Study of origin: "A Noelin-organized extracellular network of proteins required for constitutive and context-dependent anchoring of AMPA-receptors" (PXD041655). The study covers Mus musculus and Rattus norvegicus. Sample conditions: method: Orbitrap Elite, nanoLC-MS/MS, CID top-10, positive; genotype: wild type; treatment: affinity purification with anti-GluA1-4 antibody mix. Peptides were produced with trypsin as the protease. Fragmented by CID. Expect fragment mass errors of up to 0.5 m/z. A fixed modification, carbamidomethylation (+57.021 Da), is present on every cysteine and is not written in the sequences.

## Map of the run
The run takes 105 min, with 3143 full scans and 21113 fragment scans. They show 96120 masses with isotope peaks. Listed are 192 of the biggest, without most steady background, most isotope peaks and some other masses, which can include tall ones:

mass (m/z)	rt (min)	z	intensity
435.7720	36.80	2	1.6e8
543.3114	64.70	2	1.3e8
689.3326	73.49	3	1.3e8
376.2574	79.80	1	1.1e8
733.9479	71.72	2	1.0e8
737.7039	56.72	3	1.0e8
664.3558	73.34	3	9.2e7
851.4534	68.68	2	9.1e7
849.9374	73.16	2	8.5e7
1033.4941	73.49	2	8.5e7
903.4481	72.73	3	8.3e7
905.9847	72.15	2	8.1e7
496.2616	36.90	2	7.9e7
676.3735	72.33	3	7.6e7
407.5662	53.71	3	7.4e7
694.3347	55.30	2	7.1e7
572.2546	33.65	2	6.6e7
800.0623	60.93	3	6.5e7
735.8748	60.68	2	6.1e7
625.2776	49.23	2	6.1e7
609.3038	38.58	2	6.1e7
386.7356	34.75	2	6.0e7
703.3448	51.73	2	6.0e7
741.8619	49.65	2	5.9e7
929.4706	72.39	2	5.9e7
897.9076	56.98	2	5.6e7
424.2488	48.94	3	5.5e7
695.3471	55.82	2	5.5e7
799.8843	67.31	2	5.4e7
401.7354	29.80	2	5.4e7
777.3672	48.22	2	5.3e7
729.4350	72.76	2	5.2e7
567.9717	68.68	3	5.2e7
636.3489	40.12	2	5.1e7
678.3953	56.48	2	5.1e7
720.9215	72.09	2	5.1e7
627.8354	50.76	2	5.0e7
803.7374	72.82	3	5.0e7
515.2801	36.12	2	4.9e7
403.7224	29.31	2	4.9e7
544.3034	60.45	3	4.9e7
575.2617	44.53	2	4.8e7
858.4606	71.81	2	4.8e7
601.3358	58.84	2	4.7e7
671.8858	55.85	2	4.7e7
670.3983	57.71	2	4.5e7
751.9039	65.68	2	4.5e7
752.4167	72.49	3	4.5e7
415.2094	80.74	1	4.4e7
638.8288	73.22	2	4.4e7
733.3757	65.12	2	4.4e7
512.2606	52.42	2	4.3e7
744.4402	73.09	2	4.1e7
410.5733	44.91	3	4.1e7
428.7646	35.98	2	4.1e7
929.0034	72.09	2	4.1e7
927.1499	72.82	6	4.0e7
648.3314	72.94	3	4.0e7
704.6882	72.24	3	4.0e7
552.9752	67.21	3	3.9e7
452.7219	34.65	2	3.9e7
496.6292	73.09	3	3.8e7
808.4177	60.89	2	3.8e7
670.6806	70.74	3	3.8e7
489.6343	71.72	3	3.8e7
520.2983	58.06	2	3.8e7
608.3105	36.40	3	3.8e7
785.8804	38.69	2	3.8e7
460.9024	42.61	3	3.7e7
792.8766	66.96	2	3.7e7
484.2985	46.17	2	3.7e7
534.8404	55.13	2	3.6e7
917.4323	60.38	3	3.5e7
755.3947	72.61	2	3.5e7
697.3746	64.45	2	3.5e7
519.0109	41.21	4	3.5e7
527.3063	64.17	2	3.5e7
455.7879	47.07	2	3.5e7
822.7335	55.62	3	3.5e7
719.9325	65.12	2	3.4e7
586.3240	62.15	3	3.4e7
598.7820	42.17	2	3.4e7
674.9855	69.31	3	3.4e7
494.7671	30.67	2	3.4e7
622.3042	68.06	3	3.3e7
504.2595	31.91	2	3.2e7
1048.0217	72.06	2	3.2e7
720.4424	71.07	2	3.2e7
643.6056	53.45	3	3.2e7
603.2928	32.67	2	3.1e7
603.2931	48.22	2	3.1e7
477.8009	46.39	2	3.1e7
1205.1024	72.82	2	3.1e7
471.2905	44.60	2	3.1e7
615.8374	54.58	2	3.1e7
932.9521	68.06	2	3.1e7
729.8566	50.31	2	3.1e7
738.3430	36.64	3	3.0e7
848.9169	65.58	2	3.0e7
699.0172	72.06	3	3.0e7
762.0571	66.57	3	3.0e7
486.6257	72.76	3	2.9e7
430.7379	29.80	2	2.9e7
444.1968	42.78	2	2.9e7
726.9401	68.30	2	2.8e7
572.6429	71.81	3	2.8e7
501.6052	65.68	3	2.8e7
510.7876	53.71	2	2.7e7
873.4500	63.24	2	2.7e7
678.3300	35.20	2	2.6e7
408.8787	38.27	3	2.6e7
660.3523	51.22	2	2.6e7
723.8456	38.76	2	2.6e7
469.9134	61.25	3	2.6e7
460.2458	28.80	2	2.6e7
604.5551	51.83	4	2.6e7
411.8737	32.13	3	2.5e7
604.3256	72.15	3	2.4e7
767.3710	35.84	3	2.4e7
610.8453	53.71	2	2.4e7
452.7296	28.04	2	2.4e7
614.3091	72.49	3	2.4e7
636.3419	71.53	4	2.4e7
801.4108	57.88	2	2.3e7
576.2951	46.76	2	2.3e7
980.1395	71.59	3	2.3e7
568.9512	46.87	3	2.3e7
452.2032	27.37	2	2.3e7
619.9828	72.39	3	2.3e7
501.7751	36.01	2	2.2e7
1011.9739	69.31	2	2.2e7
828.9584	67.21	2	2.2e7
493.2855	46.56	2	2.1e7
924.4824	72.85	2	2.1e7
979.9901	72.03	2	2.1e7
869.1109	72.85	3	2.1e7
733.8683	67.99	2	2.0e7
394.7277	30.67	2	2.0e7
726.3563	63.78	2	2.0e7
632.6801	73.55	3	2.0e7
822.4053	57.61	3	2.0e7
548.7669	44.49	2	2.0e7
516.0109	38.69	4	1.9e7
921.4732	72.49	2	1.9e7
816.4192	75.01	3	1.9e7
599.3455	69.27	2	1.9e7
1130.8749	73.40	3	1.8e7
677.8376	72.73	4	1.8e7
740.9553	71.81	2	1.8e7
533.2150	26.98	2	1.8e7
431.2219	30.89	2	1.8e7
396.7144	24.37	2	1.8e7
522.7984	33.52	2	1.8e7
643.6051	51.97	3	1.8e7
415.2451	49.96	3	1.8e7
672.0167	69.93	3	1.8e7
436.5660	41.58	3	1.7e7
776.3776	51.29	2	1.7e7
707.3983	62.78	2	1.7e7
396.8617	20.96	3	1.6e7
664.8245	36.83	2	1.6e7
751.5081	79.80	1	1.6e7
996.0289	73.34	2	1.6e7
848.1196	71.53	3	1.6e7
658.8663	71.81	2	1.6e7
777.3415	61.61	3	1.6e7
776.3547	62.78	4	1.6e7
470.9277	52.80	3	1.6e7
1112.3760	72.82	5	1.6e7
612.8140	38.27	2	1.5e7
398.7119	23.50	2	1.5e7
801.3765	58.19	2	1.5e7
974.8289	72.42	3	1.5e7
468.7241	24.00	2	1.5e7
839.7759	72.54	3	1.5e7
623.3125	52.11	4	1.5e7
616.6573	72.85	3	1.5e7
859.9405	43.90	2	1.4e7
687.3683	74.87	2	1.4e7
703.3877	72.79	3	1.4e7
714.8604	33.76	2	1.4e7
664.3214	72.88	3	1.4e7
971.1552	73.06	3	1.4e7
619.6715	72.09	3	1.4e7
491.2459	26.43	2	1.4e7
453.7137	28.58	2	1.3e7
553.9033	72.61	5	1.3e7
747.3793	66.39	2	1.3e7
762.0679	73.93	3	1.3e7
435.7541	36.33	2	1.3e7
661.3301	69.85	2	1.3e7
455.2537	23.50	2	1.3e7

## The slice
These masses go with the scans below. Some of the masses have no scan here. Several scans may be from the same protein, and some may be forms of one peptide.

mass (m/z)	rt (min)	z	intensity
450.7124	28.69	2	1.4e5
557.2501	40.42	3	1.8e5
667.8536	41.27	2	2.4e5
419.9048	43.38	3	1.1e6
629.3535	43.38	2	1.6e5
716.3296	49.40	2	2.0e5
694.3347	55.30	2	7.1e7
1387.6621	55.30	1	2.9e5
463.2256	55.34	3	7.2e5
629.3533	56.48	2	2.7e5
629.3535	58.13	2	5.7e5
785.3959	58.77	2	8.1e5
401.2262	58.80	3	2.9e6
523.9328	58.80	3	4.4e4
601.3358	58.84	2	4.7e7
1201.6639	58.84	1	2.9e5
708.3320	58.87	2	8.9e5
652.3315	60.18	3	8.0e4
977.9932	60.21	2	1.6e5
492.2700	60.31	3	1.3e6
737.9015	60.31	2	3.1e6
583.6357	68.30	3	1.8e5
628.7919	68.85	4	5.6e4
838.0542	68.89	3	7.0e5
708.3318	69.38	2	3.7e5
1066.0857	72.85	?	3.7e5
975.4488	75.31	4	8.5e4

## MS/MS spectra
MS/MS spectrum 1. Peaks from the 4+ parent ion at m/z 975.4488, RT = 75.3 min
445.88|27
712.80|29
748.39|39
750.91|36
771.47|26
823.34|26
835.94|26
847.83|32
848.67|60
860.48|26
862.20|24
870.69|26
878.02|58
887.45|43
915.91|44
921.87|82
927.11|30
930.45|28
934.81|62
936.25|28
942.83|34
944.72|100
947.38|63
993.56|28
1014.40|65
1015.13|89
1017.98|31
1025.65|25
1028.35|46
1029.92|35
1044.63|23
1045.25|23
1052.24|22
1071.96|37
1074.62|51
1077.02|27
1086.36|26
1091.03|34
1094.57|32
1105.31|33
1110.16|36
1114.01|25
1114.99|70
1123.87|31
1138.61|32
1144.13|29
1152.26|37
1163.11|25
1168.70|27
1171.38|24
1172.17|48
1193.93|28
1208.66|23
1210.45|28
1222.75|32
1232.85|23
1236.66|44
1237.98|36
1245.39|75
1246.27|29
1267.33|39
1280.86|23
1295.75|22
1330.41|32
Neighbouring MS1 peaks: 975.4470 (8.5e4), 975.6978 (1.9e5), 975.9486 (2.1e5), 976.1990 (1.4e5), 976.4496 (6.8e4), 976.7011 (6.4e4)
Putative peptide: ETQSSESTNEFGIFNSLWFSLGAFMRQGCDISPR
Est. probability: 90%
Other candidates: none found
Source protein: a variant or close relative of Glutamate receptor 2 (Gria2, P23819)
Ion assignments: 887.45 (y23³⁺), 1014.40 (y17²⁺), 1029.92 (b18²⁺), 1114.99 (y19²⁺), 1152.26 (y30³⁺), 1171.38 (y20²⁺), 1222.75 (b22-H2O²⁺), 1245.39 (y21²⁺), 1267.33 (b23²⁺), 1330.41 (y23²⁺)

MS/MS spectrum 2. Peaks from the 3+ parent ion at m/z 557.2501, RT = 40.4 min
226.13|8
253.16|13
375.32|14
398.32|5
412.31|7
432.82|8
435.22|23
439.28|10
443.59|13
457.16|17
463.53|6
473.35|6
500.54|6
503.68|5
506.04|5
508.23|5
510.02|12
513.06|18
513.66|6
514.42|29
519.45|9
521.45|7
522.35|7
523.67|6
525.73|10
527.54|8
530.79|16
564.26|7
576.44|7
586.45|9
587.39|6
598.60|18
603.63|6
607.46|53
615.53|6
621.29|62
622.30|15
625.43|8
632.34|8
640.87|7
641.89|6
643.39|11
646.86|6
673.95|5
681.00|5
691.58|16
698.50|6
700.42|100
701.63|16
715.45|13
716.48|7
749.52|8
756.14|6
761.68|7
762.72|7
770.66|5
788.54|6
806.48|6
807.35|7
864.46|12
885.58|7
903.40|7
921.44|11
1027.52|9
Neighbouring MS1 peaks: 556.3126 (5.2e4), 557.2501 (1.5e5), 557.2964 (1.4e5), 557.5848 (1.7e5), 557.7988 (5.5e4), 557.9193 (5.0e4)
Putative peptide: (fo)-NKWWYDKGECGAK
Est. probability: 60%
Other candidates: NK(fo)WWYDKGECGAK (30%)
Too few site-determining ions to place the modification firmly.
Source protein: a variant or close relative of Glutamate receptor 2 (Gria2, P23819)
Ion assignments, taking the likeliest candidate: 253.16 (b2-H2O), 375.32 (y7²⁺), 432.82 (y8²⁺), 435.22 (y4), 439.28 (b3-H2O), 457.16 (b3), 510.02 (y12³⁺), 514.42 (y9²⁺), 525.73 (b7²⁺), 564.26 (y5), 607.46 (y10²⁺), 621.29 (y6), 622.30 (y6+i), 625.43 (b4-H2O), 643.39 (b4), 691.58 (y11-H2O²⁺), 698.50 (b10²⁺), 700.42 (y11²⁺), 749.52 (y7), 806.48 (b5), 864.46 (y8), 903.40 (b6-H2O), 921.44 (b6), 1027.52 (y9)

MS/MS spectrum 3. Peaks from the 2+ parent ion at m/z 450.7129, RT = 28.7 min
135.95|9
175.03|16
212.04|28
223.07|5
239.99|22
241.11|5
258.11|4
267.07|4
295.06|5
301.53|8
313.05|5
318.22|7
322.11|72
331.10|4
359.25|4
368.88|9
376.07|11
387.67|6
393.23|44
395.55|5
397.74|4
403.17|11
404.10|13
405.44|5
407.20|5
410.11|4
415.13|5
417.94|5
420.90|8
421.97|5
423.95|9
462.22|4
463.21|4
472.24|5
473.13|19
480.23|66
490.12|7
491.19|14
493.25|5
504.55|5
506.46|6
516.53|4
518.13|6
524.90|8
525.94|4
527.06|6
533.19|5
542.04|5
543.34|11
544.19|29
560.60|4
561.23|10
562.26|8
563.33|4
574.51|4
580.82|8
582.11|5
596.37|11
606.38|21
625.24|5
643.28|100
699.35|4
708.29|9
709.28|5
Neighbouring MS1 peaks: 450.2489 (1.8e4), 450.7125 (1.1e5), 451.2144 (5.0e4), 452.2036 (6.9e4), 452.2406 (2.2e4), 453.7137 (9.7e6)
Putative peptide: QEYSAFR
Est. probability: 99%
Other candidates: none found
Source protein: Glutamate receptor 2 (Gria2, P23819)
Ion assignments: 135.95 (Imm-Y), 175.03 (y1), 239.99 (b2-H2O), 258.11 (b2), 322.11 (y2), 376.07 (y3-NH3), 393.23 (y3), 403.17 (b3-H2O), 404.10 (b3-NH3), 462.22 (y4-H2O), 480.23 (y4), 490.12 (b4-H2O), 491.19 (b4-NH3), 561.23 (b5-H2O), 625.24 (y5-H2O), 643.28 (y5), 708.29 (b6-H2O)

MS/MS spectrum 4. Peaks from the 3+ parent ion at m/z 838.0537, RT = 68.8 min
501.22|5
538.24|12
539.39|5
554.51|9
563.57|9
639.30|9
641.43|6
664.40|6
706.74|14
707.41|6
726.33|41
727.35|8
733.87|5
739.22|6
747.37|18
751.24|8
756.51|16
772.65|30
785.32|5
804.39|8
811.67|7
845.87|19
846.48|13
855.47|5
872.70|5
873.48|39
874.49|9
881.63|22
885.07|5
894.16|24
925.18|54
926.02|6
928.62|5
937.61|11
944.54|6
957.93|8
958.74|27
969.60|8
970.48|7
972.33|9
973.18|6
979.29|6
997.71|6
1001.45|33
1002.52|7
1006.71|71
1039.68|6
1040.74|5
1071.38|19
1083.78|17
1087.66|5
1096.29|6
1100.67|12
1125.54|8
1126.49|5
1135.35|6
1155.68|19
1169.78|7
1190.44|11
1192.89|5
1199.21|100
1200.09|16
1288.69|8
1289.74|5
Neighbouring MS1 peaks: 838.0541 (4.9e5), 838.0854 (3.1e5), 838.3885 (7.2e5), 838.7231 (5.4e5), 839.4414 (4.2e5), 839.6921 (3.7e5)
Putative peptide: GADQEYSAFRVGMVQFSTSEFR
Est. probability: 99%
Other candidates: none found
Source protein: Glutamate receptor 2 (Gria2, P23819)
Ion assignments: 501.22 (b5), 538.24 (y4), 539.39 (y4+i), 639.30 (y5), 641.43 (b12²⁺), 706.74 (b13²⁺), 726.33 (y6), 727.35 (y6+i), 747.37 (b14-H2O²⁺), 751.24 (b7), 756.51 (b14²⁺), 772.65 (y13²⁺), 804.39 (b8-H2O), 845.87 (y14²⁺), 855.47 (y7-H2O), 873.48 (y7), 874.49 (y7+i), 881.63 (y15²⁺), 894.16 (b16²⁺), 925.18 (y16²⁺), 937.61 (b17²⁺), 1001.45 (y8), 1002.52 (y8+i), 1006.71 (y17²⁺), 1071.38 (y18²⁺), 1100.67 (y9), 1125.54 (b10), 1126.49 (b10+i), 1288.69 (y11), 1289.74 (y11+i)

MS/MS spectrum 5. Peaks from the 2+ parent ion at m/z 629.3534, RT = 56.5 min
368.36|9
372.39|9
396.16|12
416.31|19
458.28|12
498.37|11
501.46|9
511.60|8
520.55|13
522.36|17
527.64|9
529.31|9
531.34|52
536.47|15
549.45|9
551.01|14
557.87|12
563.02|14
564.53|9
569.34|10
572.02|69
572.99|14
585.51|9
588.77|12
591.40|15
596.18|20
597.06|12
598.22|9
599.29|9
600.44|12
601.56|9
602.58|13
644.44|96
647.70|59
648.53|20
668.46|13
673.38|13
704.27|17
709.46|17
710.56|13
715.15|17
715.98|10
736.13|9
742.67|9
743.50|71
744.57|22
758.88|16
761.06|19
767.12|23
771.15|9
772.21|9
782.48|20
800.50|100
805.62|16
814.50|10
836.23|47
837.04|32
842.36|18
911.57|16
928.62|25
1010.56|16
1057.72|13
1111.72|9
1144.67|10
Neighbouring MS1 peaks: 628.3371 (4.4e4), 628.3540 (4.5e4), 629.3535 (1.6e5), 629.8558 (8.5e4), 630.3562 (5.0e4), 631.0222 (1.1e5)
Putative peptide: LSEQGVLDK(fo)LK
Est. probability: 85%
Other candidates: none found
Source protein: a variant or close relative of Glutamate receptor 2 (Gria2, P23819)
Ion assignments: 372.39 (y6²⁺), 416.31 (y3), 458.28 (b4), 529.31 (y9²⁺), 531.34 (y4), 644.44 (y5), 709.46 (b7-H2O), 743.50 (y6), 744.57 (y6+i), 782.48 (y7-H2O), 800.50 (y7), 842.36 (b8), 911.57 (y8-NH3), 928.62 (y8), 1057.72 (y9), 1111.72 (b10), 1144.67 (y10)

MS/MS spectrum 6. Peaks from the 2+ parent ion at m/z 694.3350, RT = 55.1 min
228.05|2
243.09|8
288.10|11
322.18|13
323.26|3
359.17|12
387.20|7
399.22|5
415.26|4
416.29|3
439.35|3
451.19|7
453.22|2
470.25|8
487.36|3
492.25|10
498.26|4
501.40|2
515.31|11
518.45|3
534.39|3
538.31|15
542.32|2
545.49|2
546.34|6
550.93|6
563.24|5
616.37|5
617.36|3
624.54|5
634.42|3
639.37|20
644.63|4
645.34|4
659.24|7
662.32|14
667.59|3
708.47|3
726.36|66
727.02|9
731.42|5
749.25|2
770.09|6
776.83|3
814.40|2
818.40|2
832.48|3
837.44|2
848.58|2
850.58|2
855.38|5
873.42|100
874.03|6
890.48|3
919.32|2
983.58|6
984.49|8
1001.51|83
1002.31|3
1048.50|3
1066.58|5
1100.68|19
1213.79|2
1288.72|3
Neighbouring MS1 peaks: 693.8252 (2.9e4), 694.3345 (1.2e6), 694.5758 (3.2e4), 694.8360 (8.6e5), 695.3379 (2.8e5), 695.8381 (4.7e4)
Relative to scan 4, this peptide measures about 1124.48 Da lighter. The peaks in common include scan 4's y4, y5, y6, y7, y8, y9 and y11.
Putative peptide: VGMVQFSTSEFR
Est. probability: 99%
Other candidates: none found
Source protein: Glutamate receptor 2 (Gria2, P23819)
Ion assignments: 288.10 (b3), 322.18 (y2), 359.17 (a4), 387.20 (b4), 451.19 (y3), 487.36 (a5), 492.25 (y8-H2O²⁺), 498.26 (b5-NH3), 515.31 (b5), 538.31 (y4), 550.93 (y9²⁺), 616.37 (y10²⁺), 639.37 (y5), 645.34 (b6-NH3), 662.32 (b6), 726.36 (y6), 731.42 (b7-H2O), 749.25 (b7), 832.48 (b8-H2O), 855.38 (y7-H2O), 873.42 (y7), 984.49 (y8-NH3), 1001.51 (y8), 1048.50 (b10-H2O), 1066.58 (b10), 1100.68 (y9), 1288.72 (y11)

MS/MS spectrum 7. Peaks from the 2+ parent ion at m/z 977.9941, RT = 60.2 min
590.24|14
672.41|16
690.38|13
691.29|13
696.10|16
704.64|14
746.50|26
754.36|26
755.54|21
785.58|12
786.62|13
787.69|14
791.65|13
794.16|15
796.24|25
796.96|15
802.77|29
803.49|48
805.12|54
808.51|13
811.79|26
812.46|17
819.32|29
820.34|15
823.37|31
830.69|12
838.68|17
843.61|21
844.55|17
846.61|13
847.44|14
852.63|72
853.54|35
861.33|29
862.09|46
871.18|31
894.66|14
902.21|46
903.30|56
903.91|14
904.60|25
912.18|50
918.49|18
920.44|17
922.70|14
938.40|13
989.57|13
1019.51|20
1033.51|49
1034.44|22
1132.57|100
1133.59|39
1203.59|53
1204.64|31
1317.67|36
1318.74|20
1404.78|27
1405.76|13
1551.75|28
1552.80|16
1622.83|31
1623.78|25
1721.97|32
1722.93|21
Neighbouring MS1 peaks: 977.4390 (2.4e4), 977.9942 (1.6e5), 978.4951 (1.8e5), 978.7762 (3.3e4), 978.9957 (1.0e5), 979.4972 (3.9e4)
Putative peptide: LTPHIDNLEVANSFAVTN
Est. probability: 99%
Other candidates: none found
Source protein: Glutamate receptor 2 (Gria2, P23819)
Ion assignments: 823.37 (y8), 871.18 (y16²⁺), 904.60 (b8), 912.18 (b17²⁺), 1033.51 (b9), 1132.57 (b10), 1133.59 (b10+i), 1203.59 (b11), 1204.64 (b11+i), 1317.67 (b12), 1318.74 (b12+i), 1404.78 (b13), 1405.76 (b13+i), 1551.75 (b14), 1552.80 (b14+i), 1622.83 (b15), 1623.78 (b15+i), 1721.97 (b16), 1722.93 (b16+i)

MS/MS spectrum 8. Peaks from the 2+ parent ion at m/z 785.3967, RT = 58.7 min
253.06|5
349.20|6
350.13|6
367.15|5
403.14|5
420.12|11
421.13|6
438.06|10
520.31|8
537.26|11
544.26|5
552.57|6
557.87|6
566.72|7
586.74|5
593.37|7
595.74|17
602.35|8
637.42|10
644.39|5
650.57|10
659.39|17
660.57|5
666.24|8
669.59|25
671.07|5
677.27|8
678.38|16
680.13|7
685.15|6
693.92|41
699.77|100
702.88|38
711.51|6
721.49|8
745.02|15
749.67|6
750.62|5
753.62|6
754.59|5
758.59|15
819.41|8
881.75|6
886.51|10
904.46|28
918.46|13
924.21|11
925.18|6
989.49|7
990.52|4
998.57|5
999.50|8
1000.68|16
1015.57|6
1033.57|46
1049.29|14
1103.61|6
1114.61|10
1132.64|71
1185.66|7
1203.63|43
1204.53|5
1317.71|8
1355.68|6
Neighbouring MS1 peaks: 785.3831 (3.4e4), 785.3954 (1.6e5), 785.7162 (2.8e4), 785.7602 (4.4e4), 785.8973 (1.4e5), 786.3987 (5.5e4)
Relative to scan 7, this peptide measures about 385.19 Da lighter. The peaks in common include that scan's b8, b9, b10, b11 and b12. Shifted by that mass, divided by the ion's charge: that scan's y8 to 438.06 (y4 here), y16²⁺ to 678.38 (y12²⁺ here).
Putative peptide: LTPHIDNLEVANSF
Est. probability: 99%
Other candidates: none found
Source protein: Glutamate receptor 2 (Gria2, P23819)
Ion assignments: 253.06 (y2), 349.20 (y3-H2O), 367.15 (y3), 420.12 (y4-H2O), 438.06 (y4), 520.31 (y5-NH3), 537.26 (y5), 544.26 (b5-H2O), 659.39 (b6-H2O), 660.57 (b6-H2O+i), 666.24 (y6), 677.27 (b6), 678.38 (y12²⁺), 693.92 (b13-H2O²⁺), 702.88 (b13²⁺), 886.51 (b8-H2O), 904.46 (b8), 1015.57 (b9-H2O), 1033.57 (b9), 1103.61 (y10-H2O), 1114.61 (b10-H2O), 1132.64 (b10), 1185.66 (b11-H2O), 1203.63 (b11), 1204.53 (b11+i), 1317.71 (b12), 1355.68 (y12)

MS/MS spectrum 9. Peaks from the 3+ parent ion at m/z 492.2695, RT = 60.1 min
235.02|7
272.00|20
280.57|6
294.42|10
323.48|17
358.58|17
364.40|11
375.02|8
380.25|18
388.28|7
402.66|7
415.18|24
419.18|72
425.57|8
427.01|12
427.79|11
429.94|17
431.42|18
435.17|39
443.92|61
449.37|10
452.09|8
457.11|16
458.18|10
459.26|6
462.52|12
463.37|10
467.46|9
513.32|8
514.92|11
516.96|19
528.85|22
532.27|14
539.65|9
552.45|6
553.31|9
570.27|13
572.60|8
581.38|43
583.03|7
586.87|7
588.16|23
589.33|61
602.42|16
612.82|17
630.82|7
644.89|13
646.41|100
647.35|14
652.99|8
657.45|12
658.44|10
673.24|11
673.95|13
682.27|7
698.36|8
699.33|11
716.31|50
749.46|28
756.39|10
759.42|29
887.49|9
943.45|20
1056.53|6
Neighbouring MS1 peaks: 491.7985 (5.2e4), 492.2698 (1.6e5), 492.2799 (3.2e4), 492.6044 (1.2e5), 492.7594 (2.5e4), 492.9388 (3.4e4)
Putative peptide: VSSNSIQIGGLFPR
Est. probability: 99%
Other candidates: none found
Source protein: Glutamate receptor 2 (Gria2, P23819)
Ion assignments: 272.00 (y2), 358.58 (b7²⁺), 380.25 (y7²⁺), 388.28 (b4), 415.18 (b8²⁺), 419.18 (y3), 443.92 (b9²⁺), 528.85 (b11²⁺), 532.27 (y4), 570.27 (b6-H2O), 589.33 (y5), 602.42 (b12²⁺), 644.89 (y12²⁺), 646.41 (y6), 647.35 (y6+i), 698.36 (b7-H2O), 716.31 (b7), 759.42 (y7), 887.49 (y8), 943.45 (b10), 1056.53 (b11)

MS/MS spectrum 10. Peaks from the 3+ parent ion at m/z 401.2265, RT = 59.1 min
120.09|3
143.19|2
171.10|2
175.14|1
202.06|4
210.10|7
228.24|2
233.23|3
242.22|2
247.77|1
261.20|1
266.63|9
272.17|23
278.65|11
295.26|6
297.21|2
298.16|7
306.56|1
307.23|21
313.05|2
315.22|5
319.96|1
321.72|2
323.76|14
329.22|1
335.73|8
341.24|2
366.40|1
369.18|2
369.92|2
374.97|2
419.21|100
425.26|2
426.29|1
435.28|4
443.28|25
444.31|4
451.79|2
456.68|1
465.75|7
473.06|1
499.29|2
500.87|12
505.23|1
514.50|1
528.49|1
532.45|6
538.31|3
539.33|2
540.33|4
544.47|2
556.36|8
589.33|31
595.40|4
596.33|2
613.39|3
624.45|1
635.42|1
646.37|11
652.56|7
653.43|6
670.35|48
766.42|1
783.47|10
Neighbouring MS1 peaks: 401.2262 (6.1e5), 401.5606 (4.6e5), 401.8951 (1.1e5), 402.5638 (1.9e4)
Against scan 9, the neutral mass is about 273.13 Da lighter. Shared peaks include that scan's y2, y3, y4, y5 and y6. Moved by the same mass, divided by the ion's charge: that scan's b7 to 443.28 (b4 here), b8²⁺ to 278.65 (b5²⁺ here), b9²⁺ to 307.23 (b6²⁺ here), b10 to 670.35 (b7 here), b11 to 783.47 (b8 here).
Putative peptide: NSIQIGGLFPR
Est. probability: 99%
Other candidates: none found
Source protein: Glutamate receptor 2 (Gria2, P23819)
Ion assignments: 120.09 (Imm-F), 202.06 (b2), 210.10 (y3²⁺), 266.63 (y4²⁺), 272.17 (y2), 278.65 (b5²⁺), 295.26 (y5²⁺), 307.23 (b6²⁺), 315.22 (b3), 323.76 (y6²⁺), 335.73 (b7²⁺), 419.21 (y3), 443.28 (b4), 465.75 (b9²⁺), 500.87 (y9²⁺), 532.45 (y4), 538.31 (b5-H2O), 544.47 (y10²⁺), 556.36 (b5), 589.33 (y5), 595.40 (b6-H2O), 596.33 (b6-H2O+i), 613.39 (b6), 646.37 (y6), 670.35 (b7), 783.47 (b8)

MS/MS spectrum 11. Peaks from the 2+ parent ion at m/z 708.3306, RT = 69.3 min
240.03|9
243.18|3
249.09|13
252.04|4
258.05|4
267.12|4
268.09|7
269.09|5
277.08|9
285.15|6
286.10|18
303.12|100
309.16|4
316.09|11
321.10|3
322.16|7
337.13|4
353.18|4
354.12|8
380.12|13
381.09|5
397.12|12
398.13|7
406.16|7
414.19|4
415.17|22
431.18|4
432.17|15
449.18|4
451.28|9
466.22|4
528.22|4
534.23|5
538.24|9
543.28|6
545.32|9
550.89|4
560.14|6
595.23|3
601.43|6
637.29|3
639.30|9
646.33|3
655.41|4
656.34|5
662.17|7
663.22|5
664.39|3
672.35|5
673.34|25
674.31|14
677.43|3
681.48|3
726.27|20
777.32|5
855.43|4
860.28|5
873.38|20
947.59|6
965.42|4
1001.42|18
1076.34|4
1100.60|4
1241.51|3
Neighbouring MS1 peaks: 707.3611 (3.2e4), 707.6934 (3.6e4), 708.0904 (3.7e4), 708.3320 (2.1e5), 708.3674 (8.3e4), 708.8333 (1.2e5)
Against scan 6, the neutral mass is about 27.99 Da heavier. The peaks in common include scan 6's y3, y4, y5, y6, y7, y8, y9 and y9²⁺. Shifted by that mass: scan 6's b3 to 316.09, b4 to 415.17, b5 to 543.28, b7 to 777.32.
Putative peptide: (fo)-VGMVQFSTSEFR
Est. probability: 80%
Other candidates: none found
Source protein: Glutamate receptor 2 (Gria2, P23819), if the peptide is right
Ion assignments: 316.09 (b3), 322.16 (y2), 397.12 (b4-H2O), 415.17 (b4), 451.28 (y3), 538.24 (y4), 543.28 (b5), 550.89 (y9²⁺), 639.30 (y5), 672.35 (b6-H2O), 673.34 (b6-NH3), 674.31 (b6-NH3+i), 726.27 (y6), 777.32 (b7), 855.43 (y7-H2O), 860.28 (b8-H2O), 873.38 (y7), 965.42 (b9), 1001.42 (y8), 1100.60 (y9), 1241.51 (b11)

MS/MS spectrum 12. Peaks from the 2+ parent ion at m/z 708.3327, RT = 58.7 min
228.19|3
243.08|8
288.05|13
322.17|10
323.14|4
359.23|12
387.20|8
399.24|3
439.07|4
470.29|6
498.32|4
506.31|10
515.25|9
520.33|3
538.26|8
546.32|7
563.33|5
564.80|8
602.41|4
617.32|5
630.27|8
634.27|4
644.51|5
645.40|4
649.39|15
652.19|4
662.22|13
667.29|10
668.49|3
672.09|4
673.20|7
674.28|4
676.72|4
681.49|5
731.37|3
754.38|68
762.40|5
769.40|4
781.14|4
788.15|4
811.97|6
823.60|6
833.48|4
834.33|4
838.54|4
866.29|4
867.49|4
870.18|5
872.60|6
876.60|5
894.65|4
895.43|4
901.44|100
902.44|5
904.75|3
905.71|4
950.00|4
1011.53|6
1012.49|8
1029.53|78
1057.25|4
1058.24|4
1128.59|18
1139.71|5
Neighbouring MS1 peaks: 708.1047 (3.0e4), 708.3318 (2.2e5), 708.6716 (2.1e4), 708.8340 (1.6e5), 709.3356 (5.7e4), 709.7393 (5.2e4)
Compared with scan 6, the neutral mass is about 28.00 Da heavier. Recurring here: scan 6's b3, b4, b5, b6, y2 and y4. Moved by the same mass: that scan's y5 to 667.29, y6 to 754.38, y7 to 901.44, y8 to 1029.53, y9 to 1128.59.
Putative peptide: VGMVQFST(fo)SEFR
Est. probability: 80%
Other candidates: VGMVQFSTS(fo)EFR (10%)
Too few site-determining ions to place the modification firmly.
Source protein: Glutamate receptor 2 (Gria2, P23819)
Ion assignments, taking the likeliest candidate: 288.05 (b3), 322.17 (y2), 359.23 (a4), 387.20 (b4), 498.32 (b5-NH3), 506.31 (y8-H2O²⁺), 515.25 (b5), 520.33 (y4-H2O), 538.26 (y4), 564.80 (y9²⁺), 630.27 (y10²⁺), 662.22 (b6), 667.29 (y5), 731.37 (b7-H2O), 754.38 (y6), 901.44 (y7), 902.44 (y7+i), 1011.53 (y8-H2O), 1012.49 (y8-NH3), 1029.53 (y8), 1128.59 (y9)

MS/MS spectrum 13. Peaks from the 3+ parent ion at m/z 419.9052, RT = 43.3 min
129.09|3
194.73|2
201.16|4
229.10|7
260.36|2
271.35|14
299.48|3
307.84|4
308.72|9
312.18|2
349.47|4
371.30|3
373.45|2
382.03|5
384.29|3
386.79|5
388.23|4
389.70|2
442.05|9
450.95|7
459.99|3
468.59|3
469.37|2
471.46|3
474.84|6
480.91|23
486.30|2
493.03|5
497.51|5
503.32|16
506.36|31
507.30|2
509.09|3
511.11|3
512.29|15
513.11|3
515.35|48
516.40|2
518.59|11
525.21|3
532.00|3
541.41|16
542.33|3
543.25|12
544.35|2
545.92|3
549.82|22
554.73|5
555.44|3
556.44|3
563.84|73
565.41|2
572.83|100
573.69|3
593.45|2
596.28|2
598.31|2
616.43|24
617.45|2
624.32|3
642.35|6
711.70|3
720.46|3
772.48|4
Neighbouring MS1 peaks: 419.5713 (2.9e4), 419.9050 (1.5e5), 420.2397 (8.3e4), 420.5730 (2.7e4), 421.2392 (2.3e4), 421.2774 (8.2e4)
Putative peptide: LS(fo)EQGVLDKLK
Est. probability: 85%
Other candidates: none found
Source protein: a variant or close relative of Glutamate receptor 2 (Gria2, P23819)
Ion assignments: 129.09 (y1-H2O), 201.16 (a2), 229.10 (b2), 308.72 (y5²⁺), 371.30 (y3-NH3), 386.79 (y7²⁺), 388.23 (y3), 450.95 (y8²⁺), 503.32 (y4), 506.36 (y9-H2O²⁺), 515.35 (y9²⁺), 525.21 (b5-H2O), 543.25 (b5), 544.35 (b5+i), 563.84 (y10-H2O²⁺), 572.83 (y10²⁺), 616.43 (y5), 617.45 (y5+i), 624.32 (b6-H2O), 642.35 (b6), 772.48 (y7)

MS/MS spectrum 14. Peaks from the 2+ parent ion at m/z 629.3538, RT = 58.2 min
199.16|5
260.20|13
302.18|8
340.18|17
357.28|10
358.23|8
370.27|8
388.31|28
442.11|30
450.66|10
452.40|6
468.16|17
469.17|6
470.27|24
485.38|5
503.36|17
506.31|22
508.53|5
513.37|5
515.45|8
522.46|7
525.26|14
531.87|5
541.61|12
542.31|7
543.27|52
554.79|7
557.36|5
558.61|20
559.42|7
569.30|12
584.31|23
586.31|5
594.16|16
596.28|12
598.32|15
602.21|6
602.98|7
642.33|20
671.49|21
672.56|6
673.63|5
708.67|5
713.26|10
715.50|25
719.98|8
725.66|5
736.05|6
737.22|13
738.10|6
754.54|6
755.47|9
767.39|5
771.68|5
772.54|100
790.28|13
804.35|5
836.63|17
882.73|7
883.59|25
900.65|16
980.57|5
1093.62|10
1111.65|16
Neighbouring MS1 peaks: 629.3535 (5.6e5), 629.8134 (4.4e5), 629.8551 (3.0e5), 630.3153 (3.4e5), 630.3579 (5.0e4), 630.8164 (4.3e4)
The same neutral mass as scan 13, at another charge, but 15 min later. A modification may sit on another residue here, which would move the fragments between the two sites. Shared peaks include that scan's b5, b6, y3, y4 and y7.
Putative peptide: (fo)-LSEQGVLDKLK
Est. probability: 90%
Other candidates: none found
Source protein: a variant or close relative of Glutamate receptor 2 (Gria2, P23819)
Ion assignments: 260.20 (y2), 340.18 (b3-H2O), 370.27 (y3-H2O), 388.31 (y3), 442.11 (y8-H2O²⁺), 468.16 (b4-H2O), 485.38 (y4-H2O), 503.36 (y4), 506.31 (y9-H2O²⁺), 525.26 (b5-H2O), 543.27 (b5), 642.33 (b6), 715.50 (y6), 754.54 (y7-H2O), 755.47 (b7), 772.54 (y7), 883.59 (y8-NH3), 900.65 (y8), 980.57 (b9-H2O), 1093.62 (b10-H2O), 1111.65 (b10)

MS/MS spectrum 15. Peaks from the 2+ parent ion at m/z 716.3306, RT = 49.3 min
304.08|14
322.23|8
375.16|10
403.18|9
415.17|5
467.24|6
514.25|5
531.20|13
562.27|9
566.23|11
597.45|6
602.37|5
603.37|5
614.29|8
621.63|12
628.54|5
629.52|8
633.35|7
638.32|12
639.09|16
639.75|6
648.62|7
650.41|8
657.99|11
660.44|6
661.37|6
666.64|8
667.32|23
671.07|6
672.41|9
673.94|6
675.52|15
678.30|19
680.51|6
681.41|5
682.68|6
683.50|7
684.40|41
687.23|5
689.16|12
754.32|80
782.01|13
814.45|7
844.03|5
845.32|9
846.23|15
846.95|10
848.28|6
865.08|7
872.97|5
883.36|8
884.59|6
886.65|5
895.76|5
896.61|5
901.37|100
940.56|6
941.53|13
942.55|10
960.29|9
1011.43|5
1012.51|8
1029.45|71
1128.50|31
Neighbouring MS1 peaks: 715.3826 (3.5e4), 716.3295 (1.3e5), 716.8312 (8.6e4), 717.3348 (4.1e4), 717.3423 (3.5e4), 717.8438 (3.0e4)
Putative peptide: VGM(ox)VQFSTS(fo)EFR
Est. probability: 85%
Other candidates: none found
Source protein: Glutamate receptor 2 (Gria2, P23819)
Ion assignments: 304.08 (b3), 322.23 (y2), 375.16 (a4), 403.18 (b4), 514.25 (b5-NH3), 531.20 (b5), 566.23 (y4), 638.32 (y10²⁺), 667.32 (y5), 678.30 (b6), 754.32 (y6), 848.28 (b8-H2O), 883.36 (y7-H2O), 901.37 (y7), 1011.43 (y8-H2O), 1029.45 (y8), 1128.50 (y9)

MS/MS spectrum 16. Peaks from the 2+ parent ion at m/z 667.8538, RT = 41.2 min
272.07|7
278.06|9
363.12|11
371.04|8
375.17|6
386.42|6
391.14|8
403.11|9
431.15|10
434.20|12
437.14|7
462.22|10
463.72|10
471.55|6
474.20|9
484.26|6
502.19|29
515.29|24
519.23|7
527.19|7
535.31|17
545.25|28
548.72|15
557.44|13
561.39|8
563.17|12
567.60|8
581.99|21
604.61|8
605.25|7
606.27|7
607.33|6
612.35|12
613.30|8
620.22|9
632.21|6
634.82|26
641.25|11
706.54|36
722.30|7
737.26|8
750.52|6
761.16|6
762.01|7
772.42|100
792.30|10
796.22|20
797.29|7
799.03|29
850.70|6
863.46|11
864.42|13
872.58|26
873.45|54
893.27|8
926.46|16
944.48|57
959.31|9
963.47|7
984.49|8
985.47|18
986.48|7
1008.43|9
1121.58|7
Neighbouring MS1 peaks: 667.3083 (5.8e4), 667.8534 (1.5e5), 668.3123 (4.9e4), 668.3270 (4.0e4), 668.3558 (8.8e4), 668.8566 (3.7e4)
Putative peptide: GYGIATPK(fo)GSSLR
Est. probability: 60%
Other candidates: GYGIATPKGS(fo)SLR (15%); GYGIATPKGSS(fo)LR (10%)
Too few site-determining ions to place the modification firmly.
Source protein: a variant or close relative of Glutamate receptor 2 (Gria2, P23819)
Ion assignments, taking the likeliest candidate: 278.06 (b3), 363.12 (a4), 375.17 (y3), 391.14 (b4), 434.20 (a5), 462.22 (b5 or y4), 519.23 (y5), 545.25 (b6-H2O), 563.17 (b6), 772.42 (y7), 873.45 (y8), 926.46 (y9-H2O), 944.48 (y9)

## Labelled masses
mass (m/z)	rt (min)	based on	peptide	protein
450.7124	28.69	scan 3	QEYSAFR	Gria2
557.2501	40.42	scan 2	(fo)-NKWWYDKGECGAK (site uncertain)	a variant or close relative of Gria2
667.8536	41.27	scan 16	GYGIATPK(fo)GSSLR (site uncertain)	a variant or close relative of Gria2
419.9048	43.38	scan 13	LS(fo)EQGVLDKLK	a variant or close relative of Gria2
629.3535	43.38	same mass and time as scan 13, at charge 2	LS(fo)EQGVLDKLK	a variant or close relative of Gria2
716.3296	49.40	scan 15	VGM(ox)VQFSTS(fo)EFR	Gria2
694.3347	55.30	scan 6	VGMVQFSTSEFR	Gria2
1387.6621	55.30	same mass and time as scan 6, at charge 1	VGMVQFSTSEFR	Gria2
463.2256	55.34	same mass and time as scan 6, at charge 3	VGMVQFSTSEFR	Gria2
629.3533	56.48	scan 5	LSEQGVLDK(fo)LK	a variant or close relative of Gria2
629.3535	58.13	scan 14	(fo)-LSEQGVLDKLK	a variant or close relative of Gria2
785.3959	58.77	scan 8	LTPHIDNLEVANSF	Gria2
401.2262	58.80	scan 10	NSIQIGGLFPR	Gria2
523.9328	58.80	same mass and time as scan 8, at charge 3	LTPHIDNLEVANSF	Gria2
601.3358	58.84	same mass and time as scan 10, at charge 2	NSIQIGGLFPR	Gria2
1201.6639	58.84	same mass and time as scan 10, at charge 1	NSIQIGGLFPR	Gria2
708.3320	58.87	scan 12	VGMVQFST(fo)SEFR (site uncertain)	Gria2
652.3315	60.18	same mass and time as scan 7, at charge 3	LTPHIDNLEVANSFAVTN	Gria2
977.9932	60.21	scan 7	LTPHIDNLEVANSFAVTN	Gria2
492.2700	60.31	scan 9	VSSNSIQIGGLFPR	Gria2
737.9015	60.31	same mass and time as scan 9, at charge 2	VSSNSIQIGGLFPR	Gria2
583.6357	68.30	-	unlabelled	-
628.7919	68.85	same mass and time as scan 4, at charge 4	GADQEYSAFRVGMVQFSTSEFR	Gria2
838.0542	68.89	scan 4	GADQEYSAFRVGMVQFSTSEFR	Gria2
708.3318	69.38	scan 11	(fo)-VGMVQFSTSEFR (uncertain)	Gria2, if the peptide is right
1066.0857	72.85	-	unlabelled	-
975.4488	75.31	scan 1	ETQSSESTNEFGIFNSLWFSLGAFMRQGCDISPR	a variant or close relative of Gria2

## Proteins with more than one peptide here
- Scans 1, 2, 3, 4, 5, 6, 7, 8, 9, 10, 12, 13, 14, 15 and 16: 11 peptides of Glutamate receptor 2 (Gria2, P23819) or of its close relatives. Scan 11 may belong here too.